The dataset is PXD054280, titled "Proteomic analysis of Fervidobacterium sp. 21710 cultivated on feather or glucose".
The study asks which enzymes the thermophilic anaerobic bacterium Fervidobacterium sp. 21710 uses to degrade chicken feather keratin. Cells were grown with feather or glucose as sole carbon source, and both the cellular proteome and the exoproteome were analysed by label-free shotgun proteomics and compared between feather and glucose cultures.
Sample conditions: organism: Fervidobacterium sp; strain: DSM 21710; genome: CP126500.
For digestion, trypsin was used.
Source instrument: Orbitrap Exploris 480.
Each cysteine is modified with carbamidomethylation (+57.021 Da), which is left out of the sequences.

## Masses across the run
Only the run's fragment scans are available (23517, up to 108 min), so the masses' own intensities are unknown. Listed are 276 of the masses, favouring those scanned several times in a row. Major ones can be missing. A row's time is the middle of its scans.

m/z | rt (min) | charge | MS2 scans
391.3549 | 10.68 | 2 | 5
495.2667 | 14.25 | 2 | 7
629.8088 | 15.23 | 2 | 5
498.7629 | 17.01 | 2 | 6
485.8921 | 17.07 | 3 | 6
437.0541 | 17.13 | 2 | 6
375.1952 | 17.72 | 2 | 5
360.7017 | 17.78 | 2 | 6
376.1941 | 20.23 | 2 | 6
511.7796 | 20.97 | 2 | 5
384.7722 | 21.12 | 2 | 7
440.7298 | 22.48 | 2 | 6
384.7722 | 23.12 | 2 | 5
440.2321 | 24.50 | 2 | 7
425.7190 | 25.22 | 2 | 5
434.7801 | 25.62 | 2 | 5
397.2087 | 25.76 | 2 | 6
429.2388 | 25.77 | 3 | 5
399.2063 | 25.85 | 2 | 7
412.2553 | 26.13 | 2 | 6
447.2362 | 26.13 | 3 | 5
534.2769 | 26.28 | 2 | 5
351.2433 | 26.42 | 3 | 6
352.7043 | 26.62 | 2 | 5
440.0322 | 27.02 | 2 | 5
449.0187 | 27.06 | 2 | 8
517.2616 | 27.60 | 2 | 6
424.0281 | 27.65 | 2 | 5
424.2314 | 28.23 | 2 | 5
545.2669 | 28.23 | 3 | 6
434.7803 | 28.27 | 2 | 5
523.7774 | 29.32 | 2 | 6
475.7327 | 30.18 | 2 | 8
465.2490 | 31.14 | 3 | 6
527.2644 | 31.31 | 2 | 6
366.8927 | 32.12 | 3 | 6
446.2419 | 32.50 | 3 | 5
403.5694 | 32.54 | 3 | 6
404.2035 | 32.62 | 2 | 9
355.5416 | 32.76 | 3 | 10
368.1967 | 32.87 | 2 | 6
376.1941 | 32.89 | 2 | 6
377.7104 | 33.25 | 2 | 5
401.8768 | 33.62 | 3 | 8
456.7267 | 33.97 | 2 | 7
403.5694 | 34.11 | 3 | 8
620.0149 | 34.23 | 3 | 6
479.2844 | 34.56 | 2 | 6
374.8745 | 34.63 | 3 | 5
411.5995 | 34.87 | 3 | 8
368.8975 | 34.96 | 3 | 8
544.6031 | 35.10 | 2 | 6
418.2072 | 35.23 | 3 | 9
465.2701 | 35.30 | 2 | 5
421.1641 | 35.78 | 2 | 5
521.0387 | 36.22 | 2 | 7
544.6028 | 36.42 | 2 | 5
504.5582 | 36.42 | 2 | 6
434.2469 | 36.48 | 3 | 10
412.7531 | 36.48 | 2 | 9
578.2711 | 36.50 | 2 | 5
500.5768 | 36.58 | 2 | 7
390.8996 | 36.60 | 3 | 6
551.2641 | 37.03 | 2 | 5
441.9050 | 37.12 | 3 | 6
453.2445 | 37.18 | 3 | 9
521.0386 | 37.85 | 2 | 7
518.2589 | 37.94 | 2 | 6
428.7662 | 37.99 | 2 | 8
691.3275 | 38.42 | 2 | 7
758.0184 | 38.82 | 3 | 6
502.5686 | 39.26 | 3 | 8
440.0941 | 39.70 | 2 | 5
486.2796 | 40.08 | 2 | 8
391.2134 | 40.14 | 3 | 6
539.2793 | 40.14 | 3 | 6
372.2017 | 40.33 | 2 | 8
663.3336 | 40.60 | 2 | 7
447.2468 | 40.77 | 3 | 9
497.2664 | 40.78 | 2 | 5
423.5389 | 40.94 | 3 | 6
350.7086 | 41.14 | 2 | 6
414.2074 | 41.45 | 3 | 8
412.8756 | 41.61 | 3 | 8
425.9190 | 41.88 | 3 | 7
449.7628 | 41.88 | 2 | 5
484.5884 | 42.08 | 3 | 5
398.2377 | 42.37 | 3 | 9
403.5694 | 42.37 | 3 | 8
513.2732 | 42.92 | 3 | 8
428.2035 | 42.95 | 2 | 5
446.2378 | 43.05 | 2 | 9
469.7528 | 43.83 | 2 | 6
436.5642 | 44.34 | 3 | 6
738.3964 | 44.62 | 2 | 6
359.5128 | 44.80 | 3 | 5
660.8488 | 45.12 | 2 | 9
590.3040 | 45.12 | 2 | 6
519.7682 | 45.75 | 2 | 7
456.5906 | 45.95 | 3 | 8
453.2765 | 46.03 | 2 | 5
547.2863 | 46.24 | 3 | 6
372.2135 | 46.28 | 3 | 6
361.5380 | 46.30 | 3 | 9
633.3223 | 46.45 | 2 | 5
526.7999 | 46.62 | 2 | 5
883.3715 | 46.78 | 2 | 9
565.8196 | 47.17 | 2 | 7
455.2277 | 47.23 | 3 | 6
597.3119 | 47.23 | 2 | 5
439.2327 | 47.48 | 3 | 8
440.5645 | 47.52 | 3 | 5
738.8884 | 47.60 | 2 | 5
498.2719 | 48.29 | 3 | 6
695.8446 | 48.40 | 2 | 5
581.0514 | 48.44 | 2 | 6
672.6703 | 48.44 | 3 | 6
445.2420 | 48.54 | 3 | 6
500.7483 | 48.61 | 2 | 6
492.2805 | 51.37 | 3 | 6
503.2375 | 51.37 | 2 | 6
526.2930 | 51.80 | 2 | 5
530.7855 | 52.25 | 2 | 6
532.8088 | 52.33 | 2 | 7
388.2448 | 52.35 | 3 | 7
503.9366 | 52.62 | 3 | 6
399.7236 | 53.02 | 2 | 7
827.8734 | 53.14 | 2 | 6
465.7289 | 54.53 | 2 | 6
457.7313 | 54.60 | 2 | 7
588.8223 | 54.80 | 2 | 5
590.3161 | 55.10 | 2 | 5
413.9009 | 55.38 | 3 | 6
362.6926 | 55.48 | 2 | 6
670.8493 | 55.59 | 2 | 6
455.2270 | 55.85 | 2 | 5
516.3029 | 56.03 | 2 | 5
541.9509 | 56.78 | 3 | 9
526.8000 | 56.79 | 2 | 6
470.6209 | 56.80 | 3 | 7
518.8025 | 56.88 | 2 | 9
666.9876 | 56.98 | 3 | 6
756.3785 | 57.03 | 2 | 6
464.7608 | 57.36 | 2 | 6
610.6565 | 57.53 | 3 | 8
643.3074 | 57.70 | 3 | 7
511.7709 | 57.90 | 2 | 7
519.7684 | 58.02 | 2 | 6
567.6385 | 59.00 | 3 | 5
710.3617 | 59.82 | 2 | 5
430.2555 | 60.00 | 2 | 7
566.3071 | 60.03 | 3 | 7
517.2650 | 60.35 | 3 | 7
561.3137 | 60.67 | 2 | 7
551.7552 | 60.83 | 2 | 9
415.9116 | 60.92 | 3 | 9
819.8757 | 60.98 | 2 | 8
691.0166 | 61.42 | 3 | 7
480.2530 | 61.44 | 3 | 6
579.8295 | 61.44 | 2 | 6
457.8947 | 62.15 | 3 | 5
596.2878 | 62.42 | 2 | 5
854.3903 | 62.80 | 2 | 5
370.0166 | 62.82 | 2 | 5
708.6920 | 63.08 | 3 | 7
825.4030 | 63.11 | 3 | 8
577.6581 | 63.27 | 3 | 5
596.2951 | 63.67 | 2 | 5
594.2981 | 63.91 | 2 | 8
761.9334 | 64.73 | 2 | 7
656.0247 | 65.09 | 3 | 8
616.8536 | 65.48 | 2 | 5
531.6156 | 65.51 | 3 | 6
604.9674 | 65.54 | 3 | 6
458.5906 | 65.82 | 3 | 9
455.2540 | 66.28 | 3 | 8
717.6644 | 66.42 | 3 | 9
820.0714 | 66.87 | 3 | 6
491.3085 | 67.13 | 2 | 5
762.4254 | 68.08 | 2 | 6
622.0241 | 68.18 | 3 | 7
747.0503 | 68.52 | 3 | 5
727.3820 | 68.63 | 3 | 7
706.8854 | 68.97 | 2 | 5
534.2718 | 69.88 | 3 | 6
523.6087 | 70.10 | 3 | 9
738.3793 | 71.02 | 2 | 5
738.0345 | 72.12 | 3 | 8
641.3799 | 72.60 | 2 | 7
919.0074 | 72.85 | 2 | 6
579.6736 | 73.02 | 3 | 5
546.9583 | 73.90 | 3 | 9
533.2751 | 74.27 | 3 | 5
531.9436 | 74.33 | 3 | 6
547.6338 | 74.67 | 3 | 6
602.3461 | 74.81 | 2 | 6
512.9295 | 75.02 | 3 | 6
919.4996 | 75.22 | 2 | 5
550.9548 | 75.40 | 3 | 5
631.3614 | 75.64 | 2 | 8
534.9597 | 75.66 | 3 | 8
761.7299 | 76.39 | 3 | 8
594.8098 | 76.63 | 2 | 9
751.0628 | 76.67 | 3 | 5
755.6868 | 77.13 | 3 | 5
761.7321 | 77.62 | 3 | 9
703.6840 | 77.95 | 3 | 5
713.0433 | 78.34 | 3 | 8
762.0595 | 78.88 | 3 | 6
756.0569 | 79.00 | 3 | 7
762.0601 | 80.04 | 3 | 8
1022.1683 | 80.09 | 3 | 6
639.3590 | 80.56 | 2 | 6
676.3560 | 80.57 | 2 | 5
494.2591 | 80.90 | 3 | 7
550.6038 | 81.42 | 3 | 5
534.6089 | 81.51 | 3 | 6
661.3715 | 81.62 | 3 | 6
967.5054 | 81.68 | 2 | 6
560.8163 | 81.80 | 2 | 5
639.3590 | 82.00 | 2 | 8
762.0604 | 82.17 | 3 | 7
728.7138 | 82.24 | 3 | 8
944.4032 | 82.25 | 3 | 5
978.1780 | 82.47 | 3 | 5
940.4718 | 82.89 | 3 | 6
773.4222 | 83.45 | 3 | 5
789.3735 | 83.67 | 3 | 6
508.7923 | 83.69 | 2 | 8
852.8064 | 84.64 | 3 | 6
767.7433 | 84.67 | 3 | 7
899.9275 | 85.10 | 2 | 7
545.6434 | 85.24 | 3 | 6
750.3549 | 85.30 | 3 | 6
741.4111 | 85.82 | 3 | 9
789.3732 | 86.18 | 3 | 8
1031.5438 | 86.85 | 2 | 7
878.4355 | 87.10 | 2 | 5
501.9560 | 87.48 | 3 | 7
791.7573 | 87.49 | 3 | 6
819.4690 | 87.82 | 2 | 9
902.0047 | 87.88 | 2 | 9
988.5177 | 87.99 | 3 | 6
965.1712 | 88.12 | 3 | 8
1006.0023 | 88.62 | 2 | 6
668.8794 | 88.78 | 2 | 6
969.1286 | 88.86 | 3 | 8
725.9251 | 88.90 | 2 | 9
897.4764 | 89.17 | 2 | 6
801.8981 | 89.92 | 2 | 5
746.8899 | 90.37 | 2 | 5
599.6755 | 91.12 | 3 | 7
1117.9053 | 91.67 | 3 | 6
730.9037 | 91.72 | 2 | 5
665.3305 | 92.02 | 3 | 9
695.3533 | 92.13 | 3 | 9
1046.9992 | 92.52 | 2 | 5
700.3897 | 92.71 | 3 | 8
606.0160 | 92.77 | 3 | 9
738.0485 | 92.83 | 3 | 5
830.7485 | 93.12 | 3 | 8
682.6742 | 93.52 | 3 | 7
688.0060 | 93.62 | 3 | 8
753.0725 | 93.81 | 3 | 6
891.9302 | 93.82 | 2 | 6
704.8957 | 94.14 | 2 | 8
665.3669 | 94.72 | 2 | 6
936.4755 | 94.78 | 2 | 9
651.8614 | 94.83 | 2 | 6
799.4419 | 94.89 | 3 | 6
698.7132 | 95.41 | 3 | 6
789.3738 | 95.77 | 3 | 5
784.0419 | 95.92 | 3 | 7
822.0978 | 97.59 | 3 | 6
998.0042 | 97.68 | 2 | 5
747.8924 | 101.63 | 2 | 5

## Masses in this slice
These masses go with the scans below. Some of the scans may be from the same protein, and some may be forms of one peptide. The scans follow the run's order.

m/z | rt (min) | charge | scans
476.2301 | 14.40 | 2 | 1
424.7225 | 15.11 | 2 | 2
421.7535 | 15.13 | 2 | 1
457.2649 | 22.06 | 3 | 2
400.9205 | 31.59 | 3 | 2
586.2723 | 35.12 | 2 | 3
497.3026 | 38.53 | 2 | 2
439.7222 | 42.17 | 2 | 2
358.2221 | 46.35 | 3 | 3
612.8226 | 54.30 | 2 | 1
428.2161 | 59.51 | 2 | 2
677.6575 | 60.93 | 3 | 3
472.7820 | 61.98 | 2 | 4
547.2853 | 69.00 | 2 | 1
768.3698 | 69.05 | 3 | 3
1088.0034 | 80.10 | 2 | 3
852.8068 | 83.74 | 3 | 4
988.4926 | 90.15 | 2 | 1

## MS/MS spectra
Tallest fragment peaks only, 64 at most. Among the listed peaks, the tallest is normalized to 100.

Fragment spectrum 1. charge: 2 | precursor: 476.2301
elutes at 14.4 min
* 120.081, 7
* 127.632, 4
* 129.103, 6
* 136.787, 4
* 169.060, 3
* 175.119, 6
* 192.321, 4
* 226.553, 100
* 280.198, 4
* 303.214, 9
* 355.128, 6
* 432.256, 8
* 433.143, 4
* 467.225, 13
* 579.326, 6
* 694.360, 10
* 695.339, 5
Proposed peptides:
- EGADFEKR - 99%
Fragment matches:
F immonium: 120.081
b2-H2O: 169.060
y1: 175.119
y2: 303.214
b4-H2O: 355.128
y3: 432.256
precursor-H2O 2+: 467.225
y4: 579.326
y5: 694.360

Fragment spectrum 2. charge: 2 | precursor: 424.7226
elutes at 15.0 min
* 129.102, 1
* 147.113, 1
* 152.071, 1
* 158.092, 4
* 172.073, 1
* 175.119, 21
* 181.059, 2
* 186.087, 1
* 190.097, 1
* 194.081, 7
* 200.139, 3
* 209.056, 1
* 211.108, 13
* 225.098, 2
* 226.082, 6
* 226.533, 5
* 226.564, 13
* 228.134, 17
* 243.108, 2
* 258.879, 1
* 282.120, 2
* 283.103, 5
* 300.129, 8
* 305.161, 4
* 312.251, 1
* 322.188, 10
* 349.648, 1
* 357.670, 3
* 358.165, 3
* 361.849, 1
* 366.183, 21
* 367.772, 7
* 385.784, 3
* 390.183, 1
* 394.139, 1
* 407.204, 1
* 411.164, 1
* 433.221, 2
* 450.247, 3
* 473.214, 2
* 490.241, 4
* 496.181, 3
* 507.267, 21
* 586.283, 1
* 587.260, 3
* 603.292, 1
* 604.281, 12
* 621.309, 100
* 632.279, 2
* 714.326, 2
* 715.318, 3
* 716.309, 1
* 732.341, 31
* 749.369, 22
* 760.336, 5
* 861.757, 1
Proposed peptides:
- VQNGQFR - 99%
Fragment matches:
y1-NH3: 158.092
NG internal: 172.073
y1: 175.119
GQ internal: 186.087
a2: 200.139
b2-NH3: 211.108
b2: 228.134
QN internal: 243.108
QNG internal: 300.129
y2-NH3: 305.161
y2: 322.188
y3-NH3: 433.221
y3: 450.247
y4-NH3: 490.241
y4: 507.267
y5-NH3: 604.281
y5: 621.309
y6-NH3: 732.341
y6: 749.369

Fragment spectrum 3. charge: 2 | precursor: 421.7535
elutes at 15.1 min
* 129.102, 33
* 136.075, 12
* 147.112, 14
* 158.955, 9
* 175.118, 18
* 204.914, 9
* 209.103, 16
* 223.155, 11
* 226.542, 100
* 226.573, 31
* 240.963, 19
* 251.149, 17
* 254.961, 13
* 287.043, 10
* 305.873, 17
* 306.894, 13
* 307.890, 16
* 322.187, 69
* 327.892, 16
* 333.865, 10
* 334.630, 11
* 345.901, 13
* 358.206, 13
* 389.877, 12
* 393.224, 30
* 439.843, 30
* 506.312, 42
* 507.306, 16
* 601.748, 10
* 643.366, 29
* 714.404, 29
Proposed peptides:
- KAHIAFR - 99%
Fragment matches:
y1: 175.118
y2: 322.187
y3: 393.224
y4: 506.312
y5: 643.366
y6: 714.404

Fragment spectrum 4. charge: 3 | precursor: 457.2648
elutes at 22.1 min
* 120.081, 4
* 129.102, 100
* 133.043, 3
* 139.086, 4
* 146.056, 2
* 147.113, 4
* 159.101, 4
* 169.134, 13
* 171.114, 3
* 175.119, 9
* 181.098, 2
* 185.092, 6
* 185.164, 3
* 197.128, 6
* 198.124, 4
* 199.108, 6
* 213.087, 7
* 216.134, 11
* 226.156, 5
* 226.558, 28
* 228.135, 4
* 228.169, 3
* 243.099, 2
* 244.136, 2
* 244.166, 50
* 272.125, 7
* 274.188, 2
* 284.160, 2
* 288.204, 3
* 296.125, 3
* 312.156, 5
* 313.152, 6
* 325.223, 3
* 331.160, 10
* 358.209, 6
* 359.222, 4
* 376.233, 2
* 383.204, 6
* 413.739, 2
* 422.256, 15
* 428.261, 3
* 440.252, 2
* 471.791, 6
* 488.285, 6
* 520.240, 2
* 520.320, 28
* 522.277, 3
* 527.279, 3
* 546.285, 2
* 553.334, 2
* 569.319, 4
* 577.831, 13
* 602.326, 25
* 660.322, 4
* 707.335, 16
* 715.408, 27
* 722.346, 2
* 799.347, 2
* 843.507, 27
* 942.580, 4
Proposed peptides:
- SKDPVKINEAIR - 99%
Fragment matches:
y1: 175.119
b2-H2O: 198.124
b2-NH3: 199.108
b2: 216.134
y2: 288.204
DPV internal: 312.156
b3-H2O: 313.152
PVK internal: 325.223
b3: 331.160
y6 2+: 358.209
y7-NH3 2+: 413.739
y7 2+: 422.256
KDPV internal: 440.252
y8 2+: 471.791
y4: 488.285
y9 2+: 520.320
b5: 527.279
y10-NH3 2+: 569.319
y10 2+: 577.831
y5: 602.326
y6: 715.408
y7: 843.507
y8: 942.580

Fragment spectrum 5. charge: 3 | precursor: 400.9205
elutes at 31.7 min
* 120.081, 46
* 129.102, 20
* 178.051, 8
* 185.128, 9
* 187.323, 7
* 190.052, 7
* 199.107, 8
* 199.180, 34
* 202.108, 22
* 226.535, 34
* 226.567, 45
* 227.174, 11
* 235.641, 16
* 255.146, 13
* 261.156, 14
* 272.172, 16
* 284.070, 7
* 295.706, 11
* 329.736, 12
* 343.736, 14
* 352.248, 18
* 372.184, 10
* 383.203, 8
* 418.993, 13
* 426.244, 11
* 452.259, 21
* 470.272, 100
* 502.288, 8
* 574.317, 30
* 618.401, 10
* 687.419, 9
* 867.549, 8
Proposed peptides:
- KKLTFLPTPR - 90%
Fragment matches:
F immonium: 120.081
b2 2+: 129.102
PT internal: 199.107
y4 2+: 235.641
y2-NH3: 255.146
y2: 272.172
y4-H2O: 452.259
y4: 470.272
b5: 618.401

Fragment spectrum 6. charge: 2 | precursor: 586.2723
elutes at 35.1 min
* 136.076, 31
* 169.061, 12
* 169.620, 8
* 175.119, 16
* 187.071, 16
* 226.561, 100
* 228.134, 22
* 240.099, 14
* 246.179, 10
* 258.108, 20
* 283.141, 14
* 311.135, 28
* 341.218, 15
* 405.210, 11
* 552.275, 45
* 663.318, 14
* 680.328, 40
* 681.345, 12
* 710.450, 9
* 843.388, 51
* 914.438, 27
Proposed peptides:
- EGAAYQFTER - 99%
Fragment matches:
Y immonium: 136.076
b2-H2O: 169.061
y1: 175.119
b2: 187.071
b3-H2O: 240.099
b3: 258.108
b4-H2O: 311.135
y3: 405.210
y4: 552.275
y5-NH3: 663.318
y5: 680.328
y6: 843.388
y7: 914.438

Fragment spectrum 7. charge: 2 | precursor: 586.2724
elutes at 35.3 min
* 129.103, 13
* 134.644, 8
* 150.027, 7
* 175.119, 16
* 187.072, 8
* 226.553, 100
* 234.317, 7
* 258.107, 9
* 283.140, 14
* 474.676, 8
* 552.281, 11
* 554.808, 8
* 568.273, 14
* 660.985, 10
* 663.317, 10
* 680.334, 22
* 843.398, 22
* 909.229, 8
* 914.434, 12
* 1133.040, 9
The same precursor as scan 6 and at about the same time. The peaks in common include that scan's b2, b3, y1, y4, y5, y6 and y7.
Proposed peptides:
- EGAAYQFTER - 99%
Fragment matches:
y1: 175.119
b2: 187.072
b3: 258.107
y4: 552.281
y5: 680.334
y6: 843.398
y7: 914.434

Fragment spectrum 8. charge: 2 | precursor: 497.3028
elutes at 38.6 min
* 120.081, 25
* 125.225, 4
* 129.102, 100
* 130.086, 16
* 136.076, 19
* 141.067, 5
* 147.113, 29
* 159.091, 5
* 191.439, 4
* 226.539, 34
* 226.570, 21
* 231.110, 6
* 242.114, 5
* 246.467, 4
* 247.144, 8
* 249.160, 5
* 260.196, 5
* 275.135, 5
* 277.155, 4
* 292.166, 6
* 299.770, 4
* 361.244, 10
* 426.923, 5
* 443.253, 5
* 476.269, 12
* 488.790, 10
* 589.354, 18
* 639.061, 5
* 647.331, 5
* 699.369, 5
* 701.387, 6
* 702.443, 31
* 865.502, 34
Proposed peptides:
- KYIIDTLK - 99%
Fragment matches:
y1-H2O: 129.102
y1-NH3: 130.086
Y immonium: 136.076
y1: 147.113
YI-CO internal: 249.160
y2: 260.196
b2-NH3: 275.135
YI internal: 277.155
b2: 292.166
y3: 361.244
IIDT internal: 443.253
y4: 476.269
precursor-NH3 2+: 488.790
y5: 589.354
y6: 702.443
y7: 865.502

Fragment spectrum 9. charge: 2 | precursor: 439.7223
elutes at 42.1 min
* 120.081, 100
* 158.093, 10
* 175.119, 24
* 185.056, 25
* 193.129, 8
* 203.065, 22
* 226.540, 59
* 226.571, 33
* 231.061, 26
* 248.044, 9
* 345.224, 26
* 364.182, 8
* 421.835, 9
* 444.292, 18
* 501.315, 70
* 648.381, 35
Proposed peptides:
- DDFGVVAR - 99%
Fragment matches:
F immonium: 120.081
y1-NH3: 158.093
y1: 175.119
a2: 203.065
b2: 231.061
y3: 345.224
y4: 444.292
y5: 501.315
y6: 648.381

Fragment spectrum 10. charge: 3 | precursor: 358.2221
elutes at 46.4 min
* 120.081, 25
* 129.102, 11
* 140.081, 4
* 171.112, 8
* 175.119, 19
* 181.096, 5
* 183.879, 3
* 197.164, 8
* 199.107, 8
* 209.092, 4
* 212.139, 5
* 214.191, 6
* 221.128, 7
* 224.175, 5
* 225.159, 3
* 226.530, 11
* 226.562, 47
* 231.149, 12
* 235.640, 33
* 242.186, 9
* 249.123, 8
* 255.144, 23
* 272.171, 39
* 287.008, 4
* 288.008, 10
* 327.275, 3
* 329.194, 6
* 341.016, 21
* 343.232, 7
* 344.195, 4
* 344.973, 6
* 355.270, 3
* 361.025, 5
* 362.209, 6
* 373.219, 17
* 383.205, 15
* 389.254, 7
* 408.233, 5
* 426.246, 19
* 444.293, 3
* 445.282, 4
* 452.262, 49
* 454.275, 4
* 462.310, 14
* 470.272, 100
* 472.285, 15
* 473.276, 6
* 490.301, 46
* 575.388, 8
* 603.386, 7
Against scan 5, this peptide measures about 128.10 Da lighter. Shared peaks include scan 5's y2, y4 and y4 2+. Moved by the same mass: scan 5's b5 to 490.301 (b4 here).
Proposed peptides:
- KLTFLPTPR - 99%
Fragment matches:
F immonium: 120.081
PT-CO internal: 171.112
y1: 175.119
PT-H2O internal: 181.096
PT internal: 199.107
a2: 214.191
TF-CO internal: 221.128
b2-H2O: 224.175
b2-NH3: 225.159
y4 2+: 235.640
b2: 242.186
TF internal: 249.123
y2-NH3: 255.144
y2: 272.171
b3: 343.232
LTF-H2O internal: 344.195
LTF internal: 362.209
y3: 373.219
y4-H2O: 452.262
a4: 462.310
y4: 470.272
b4-NH3: 473.276
b4: 490.301
a5: 575.388
b5: 603.386

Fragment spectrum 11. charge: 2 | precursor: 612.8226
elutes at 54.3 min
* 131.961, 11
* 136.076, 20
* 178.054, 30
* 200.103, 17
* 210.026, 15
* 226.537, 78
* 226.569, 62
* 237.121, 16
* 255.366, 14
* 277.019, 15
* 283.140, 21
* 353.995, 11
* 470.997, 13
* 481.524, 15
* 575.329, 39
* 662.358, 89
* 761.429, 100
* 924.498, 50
Proposed peptides:
- AGATYVSPFVGR - 90%
Fragment matches:
Y immonium: 136.076
b3: 200.103
b4-H2O: 283.140
y5: 575.329
y6: 662.358
y7: 761.429
y8: 924.498

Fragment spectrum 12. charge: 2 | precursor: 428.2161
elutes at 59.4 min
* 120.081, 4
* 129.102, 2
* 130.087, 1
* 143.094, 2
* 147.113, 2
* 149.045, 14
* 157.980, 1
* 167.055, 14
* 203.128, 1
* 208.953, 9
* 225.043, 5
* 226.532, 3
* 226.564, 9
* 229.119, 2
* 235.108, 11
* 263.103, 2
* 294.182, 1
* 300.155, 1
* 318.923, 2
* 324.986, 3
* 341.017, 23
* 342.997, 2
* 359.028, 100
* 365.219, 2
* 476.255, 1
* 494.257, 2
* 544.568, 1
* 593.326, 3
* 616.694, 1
Proposed peptides:
- DFVEAFK - 90%
Fragment matches:
F immonium: 120.081
y1-H2O: 129.102
y1-NH3: 130.087
y1: 147.113
a2: 235.108
b2: 263.103
y2: 294.182
y3: 365.219
y4-H2O: 476.255
y4: 494.257
y5: 593.326

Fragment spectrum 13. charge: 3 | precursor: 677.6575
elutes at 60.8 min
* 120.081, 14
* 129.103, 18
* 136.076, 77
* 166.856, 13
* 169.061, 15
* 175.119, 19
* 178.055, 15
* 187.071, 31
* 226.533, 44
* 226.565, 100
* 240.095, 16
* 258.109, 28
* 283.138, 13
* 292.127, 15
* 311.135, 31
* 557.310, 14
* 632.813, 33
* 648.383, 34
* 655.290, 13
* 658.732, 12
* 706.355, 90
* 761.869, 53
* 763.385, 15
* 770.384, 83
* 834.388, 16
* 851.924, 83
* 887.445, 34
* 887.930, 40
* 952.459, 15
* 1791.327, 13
Relative to scan 7, the neutral mass is about 859.42 Da heavier. The peaks in common include scan 7's b2, b3 and y1.
Proposed peptides:
- EGAAYQFTERDDFGVVAR - 90%
Fragment matches:
F immonium: 120.081
Y immonium: 136.076
b2-H2O: 169.061
y1: 175.119
b2: 187.071
b3-H2O: 240.095
b3: 258.109
YQ internal: 292.127
b4-H2O: 311.135
y11 2+: 632.813
y6: 648.383
y12 2+: 706.355
y13-NH3 2+: 761.869
y13 2+: 770.384
y14 2+: 851.924
y15 2+: 887.445

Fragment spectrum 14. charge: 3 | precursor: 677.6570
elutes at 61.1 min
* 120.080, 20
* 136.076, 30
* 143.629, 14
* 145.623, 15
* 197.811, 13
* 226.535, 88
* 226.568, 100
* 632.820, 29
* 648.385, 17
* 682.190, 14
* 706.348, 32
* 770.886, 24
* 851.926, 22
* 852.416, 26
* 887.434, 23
Same precursor as scan 13 and at about the same time. The peaks in common include scan 13's y6, y11 2+, y12 2+ and y15 2+.
Proposed peptides:
- EGAAYQFTERDDFGVVAR - 90%
Fragment matches:
F immonium: 120.080
Y immonium: 136.076
y11 2+: 632.820
y6: 648.385
y12 2+: 706.348
y15 2+: 887.434

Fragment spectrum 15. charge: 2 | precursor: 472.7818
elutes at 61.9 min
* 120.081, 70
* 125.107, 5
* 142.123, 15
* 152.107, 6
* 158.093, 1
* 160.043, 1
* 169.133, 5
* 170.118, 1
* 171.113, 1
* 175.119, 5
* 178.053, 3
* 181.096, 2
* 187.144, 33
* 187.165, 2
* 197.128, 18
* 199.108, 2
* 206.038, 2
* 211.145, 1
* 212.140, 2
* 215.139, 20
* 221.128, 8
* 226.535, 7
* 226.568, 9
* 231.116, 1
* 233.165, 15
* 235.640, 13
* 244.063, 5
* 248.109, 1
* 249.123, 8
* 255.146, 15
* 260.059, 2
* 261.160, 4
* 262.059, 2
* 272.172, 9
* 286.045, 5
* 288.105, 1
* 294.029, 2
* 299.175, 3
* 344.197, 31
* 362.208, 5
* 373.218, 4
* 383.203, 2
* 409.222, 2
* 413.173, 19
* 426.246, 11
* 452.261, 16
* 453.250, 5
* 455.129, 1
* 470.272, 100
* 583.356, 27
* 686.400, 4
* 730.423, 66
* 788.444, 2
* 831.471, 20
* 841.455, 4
Relative to scan 10, this peptide measures about 128.10 Da lighter. Recurring here: that scan's y1, y2, y3, y4 and y4 2+. Moved by the same mass: scan 10's b3 to 215.139 (b2 here), b4 to 362.208 (b3 here).
Proposed peptides:
- LTFLPTPR - 99%
Fragment matches:
F immonium: 120.081
y1-NH3: 158.093
PT-CO internal: 171.113
y1: 175.119
PT-H2O internal: 181.096
a2: 187.144
b2-H2O: 197.128
PT internal: 199.108
LP internal: 211.145
b2: 215.139
TF-CO internal: 221.128
FL-CO internal: 233.165
y4 2+: 235.640
TF internal: 249.123
y2-NH3: 255.146
FL internal: 261.160
y2: 272.172
b3-H2O: 344.197
b3: 362.208
y3: 373.218
y4-H2O: 452.261
y4-NH3: 453.250
y4: 470.272
y5: 583.356
y6: 730.423
y7: 831.471

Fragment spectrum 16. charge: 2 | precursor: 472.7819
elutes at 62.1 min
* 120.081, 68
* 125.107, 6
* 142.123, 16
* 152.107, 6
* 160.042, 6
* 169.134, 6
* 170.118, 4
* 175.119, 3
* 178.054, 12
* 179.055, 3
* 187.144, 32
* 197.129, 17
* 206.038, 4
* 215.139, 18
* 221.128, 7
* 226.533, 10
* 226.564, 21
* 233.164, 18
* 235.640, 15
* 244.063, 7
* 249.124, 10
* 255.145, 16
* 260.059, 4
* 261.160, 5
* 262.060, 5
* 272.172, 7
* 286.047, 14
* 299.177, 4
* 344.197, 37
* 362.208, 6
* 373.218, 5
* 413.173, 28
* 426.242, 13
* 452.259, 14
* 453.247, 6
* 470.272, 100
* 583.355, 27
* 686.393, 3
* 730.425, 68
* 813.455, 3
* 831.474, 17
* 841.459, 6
The same precursor as scan 15 and at about the same time. Recurring here: that scan's y1, y2, y3, y4, y4 2+, y5, y6 and y7.
Proposed peptides:
- LTFLPTPR - 99%
Fragment matches:
F immonium: 120.081
y1: 175.119
a2: 187.144
b2-H2O: 197.129
b2: 215.139
TF-CO internal: 221.128
FL-CO internal: 233.164
y4 2+: 235.640
TF internal: 249.124
y2-NH3: 255.145
FL internal: 261.160
y2: 272.172
b3-H2O: 344.197
b3: 362.208
y3: 373.218
y4-H2O: 452.259
y4-NH3: 453.247
y4: 470.272
y5: 583.355
y6: 730.425
y7-H2O: 813.455
y7: 831.474

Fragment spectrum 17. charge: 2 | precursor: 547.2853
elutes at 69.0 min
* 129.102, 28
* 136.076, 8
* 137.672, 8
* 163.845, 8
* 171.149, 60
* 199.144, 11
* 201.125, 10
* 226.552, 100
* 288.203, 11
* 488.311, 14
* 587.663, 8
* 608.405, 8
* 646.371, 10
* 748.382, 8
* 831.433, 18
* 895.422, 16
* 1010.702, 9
Proposed peptides:
- VVM[Oxidation]MEILDK - 75%
- VVMM[Oxidation]EILDK - 10%
Fragment matches, assuming the first:
y1-H2O: 129.102
a2: 171.149
b2: 199.144
y4: 488.311
y6: 748.382
y7-CH4SO: 831.433
y7: 895.422

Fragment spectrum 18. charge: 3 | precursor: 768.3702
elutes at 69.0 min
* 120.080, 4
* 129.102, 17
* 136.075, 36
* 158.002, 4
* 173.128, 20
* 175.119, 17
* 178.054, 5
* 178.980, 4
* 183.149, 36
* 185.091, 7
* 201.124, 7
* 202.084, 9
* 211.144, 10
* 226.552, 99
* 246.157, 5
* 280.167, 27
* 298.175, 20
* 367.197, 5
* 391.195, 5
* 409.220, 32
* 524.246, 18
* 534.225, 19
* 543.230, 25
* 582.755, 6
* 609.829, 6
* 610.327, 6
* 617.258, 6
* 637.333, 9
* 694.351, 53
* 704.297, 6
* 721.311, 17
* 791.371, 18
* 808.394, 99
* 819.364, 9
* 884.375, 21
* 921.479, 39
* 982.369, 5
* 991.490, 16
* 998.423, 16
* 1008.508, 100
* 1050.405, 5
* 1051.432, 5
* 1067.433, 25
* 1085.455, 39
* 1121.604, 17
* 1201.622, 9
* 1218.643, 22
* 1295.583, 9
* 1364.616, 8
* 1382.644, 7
Proposed peptides:
- KFDENSYNSPISINGLDYAR - 99%
Fragment matches:
F immonium: 120.080
Y immonium: 136.075
IS-CO internal: 173.128
y1: 175.119
PI-CO internal: 183.149
SP internal: 185.091
IS internal: 201.124
NS internal: 202.084
PI internal: 211.144
y2: 246.157
SPI-H2O internal: 280.167
SPI internal: 298.175
b3: 391.195
y3: 409.220
y4: 524.246
b9-H2O 2+: 534.225
b9 2+: 543.230
b10-H2O 2+: 582.755
y11 2+: 609.829
y11 2+ isotope: 610.327
b5-NH3: 617.258
y5: 637.333
y6: 694.351
b6-NH3: 704.297
b6: 721.311
y7-NH3: 791.371
y7: 808.394
b7: 884.375
y8: 921.479
y9-NH3: 991.490
b8: 998.423
y9: 1008.508
b9-H2O: 1067.433
b9: 1085.455
y10: 1121.604
y11-NH3: 1201.622
y11: 1218.643
b11: 1295.583
b12-H2O: 1364.616

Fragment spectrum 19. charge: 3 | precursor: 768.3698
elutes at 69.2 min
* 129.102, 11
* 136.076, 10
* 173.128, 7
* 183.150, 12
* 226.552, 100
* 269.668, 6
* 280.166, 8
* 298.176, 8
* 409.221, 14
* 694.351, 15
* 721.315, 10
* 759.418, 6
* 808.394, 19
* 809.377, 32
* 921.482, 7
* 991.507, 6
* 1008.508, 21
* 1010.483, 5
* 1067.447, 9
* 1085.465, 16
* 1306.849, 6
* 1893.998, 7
The same precursor as scan 18 and at about the same time. Shared peaks include that scan's b6, b9, y3, y6, y7, y8 and y9.
Proposed peptides:
- KFDENSYNSPISINGLDYAR - 90%
Fragment matches:
Y immonium: 136.076
SPI-H2O internal: 280.166
SPI internal: 298.176
y3: 409.221
y6: 694.351
b6: 721.315
y7: 808.394
y8: 921.482
y9: 1008.508
b9-H2O: 1067.447
b9: 1085.465

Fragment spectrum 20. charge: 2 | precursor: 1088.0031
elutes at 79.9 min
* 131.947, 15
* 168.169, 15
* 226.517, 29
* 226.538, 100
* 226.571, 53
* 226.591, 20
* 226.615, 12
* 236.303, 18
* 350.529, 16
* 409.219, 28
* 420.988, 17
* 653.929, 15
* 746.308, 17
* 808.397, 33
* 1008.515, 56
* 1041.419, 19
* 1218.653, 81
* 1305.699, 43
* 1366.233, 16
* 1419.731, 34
Relative to scan 19, the neutral mass is about 128.10 Da lighter. Recurring here: that scan's y3, y7 and y9.
Proposed peptides:
- FDENSYNSPISINGLDYAR - 90%
Fragment matches:
y3: 409.219
y7: 808.397
y9: 1008.515
y11: 1218.653
y13: 1419.731

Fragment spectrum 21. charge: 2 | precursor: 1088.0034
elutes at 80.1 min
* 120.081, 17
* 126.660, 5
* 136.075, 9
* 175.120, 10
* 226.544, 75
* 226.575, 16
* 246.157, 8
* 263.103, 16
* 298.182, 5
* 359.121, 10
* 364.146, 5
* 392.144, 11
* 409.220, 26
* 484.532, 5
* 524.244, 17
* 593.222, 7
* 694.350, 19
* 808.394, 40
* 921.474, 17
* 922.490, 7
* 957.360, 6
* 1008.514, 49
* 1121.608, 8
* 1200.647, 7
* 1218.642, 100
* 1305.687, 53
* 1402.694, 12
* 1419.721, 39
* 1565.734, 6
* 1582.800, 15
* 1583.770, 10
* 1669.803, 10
Same precursor as scan 20 and at about the same time. The peaks in common include that scan's y3, y7, y9, y11 and y13.
Proposed peptides:
- FDENSYNSPISINGLDYAR - 99%
Fragment matches:
F immonium: 120.081
Y immonium: 136.075
y1: 175.120
y2: 246.157
b2: 263.103
DEN internal: 359.121
a3: 364.146
b3: 392.144
y3: 409.220
y4: 524.244
b5: 593.222
y6: 694.350
y7: 808.394
y8: 921.474
b8: 957.360
y9: 1008.514
y10: 1121.608
y11-H2O: 1200.647
y11: 1218.642
y12: 1305.687
y13-NH3: 1402.694
y13: 1419.721
y14-NH3: 1565.734
y14: 1582.800
y15: 1669.803

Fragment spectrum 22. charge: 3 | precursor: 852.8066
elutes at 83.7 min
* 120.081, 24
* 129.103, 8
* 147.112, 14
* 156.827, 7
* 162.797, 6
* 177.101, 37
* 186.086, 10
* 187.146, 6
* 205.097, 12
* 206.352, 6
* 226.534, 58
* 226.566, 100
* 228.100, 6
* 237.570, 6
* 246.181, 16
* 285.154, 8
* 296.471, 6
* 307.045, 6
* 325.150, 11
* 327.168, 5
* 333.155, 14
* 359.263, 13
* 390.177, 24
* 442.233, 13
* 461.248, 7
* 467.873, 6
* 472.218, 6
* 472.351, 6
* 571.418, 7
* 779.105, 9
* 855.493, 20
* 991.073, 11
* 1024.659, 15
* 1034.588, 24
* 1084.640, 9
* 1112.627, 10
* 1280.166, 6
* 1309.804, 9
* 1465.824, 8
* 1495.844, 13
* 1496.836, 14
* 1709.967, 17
Proposed peptides:
- GFQGVSGTITIDANGNPIKDVIIVK - 99%
Fragment matches:
F immonium: 120.081
y1-H2O: 129.103
y1: 147.112
a2: 177.101
QG internal: 186.086
b2: 205.097
y2: 246.181
QGV internal: 285.154
b3: 333.155
y3: 359.263
b4: 390.177
b5-NH3: 472.218
y4: 472.351
y5: 571.418
y16 2+: 855.493
y19 2+: 991.073
y20 2+: 1034.588
y22 2+: 1112.627
y14: 1495.844
y14 isotope: 1496.836
y16: 1709.967

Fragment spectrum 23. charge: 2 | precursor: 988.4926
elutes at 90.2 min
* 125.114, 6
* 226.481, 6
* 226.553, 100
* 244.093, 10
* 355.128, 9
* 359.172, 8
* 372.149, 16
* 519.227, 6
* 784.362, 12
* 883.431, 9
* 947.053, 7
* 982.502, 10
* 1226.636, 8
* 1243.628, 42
Proposed peptides:
- DQQFTLPEGTWNVVVDK - 90%
Fragment matches:
b2: 244.093
b3-NH3: 355.128
b3: 372.149
b4: 519.227
y11: 1243.628

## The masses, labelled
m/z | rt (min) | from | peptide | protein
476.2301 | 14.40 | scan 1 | EGADFEKR | fsa
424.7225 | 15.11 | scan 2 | VQNGQFR | Branched-chain amino acid ABC transporter substrate-binding protein (A0A172T112)
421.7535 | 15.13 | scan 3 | KAHIAFR | a variant or close relative of pulA
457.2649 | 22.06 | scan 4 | SKDPVKINEAIR | Branched-chain amino acid ABC transporter substrate-binding protein (A0A172T112)
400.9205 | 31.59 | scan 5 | KKLTFLPTPR | a variant or close relative of pulA
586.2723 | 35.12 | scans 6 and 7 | EGAAYQFTER | a variant or close relative of pulA
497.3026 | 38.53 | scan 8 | KYIIDTLK | a variant or close relative of pulA
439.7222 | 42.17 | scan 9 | DDFGVVAR | a variant or close relative of pulA
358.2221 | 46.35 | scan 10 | KLTFLPTPR | a variant or close relative of pulA
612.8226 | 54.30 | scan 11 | AGATYVSPFVGR | fsa
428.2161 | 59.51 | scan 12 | DFVEAFK | Branched-chain amino acid ABC transporter substrate-binding protein (A0A172T112)
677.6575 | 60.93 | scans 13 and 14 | EGAAYQFTERDDFGVVAR | a variant or close relative of pulA
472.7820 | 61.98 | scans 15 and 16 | LTFLPTPR | a variant or close relative of pulA
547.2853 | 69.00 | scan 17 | VVM[Oxidation]MEILDK (site uncertain) | a variant or close relative of pulA
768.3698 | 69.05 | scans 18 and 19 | KFDENSYNSPISINGLDYAR | a variant or close relative of pulA
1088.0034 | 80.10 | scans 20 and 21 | FDENSYNSPISINGLDYAR | a variant or close relative of pulA
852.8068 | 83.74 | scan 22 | GFQGVSGTITIDANGNPIKDVIIVK | Branched-chain amino acid ABC transporter substrate-binding protein (A0A172T112)
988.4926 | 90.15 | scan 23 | DQQFTLPEGTWNVVVDK | a variant or close relative of pulA

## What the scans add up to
- Scans 1 and 11: 2 peptides of Probable transaldolase (fsa, A0A172T3Y7, Fervidobacterium pennivorans). These scans cover residues 35-42 and 121-132 of its 217 residues.
- Scans 2, 4, 12 and 22: 4 peptides of Branched-chain amino acid ABC transporter substrate-binding protein (JM64_00595, A0A172T112, Fervidobacterium pennivorans). These scans cover residues 277-283, 313-324 and 328-359 of its 370 residues.
- Scans 3, 5, 6, 7, 8, 9, 10, 13, 14, 15, 16, 17, 18, 19, 20, 21 and 23: 12 peptides of pullulanase (pulA, Q9XDB5, Fervidobacterium pennivorans) or of its close relatives.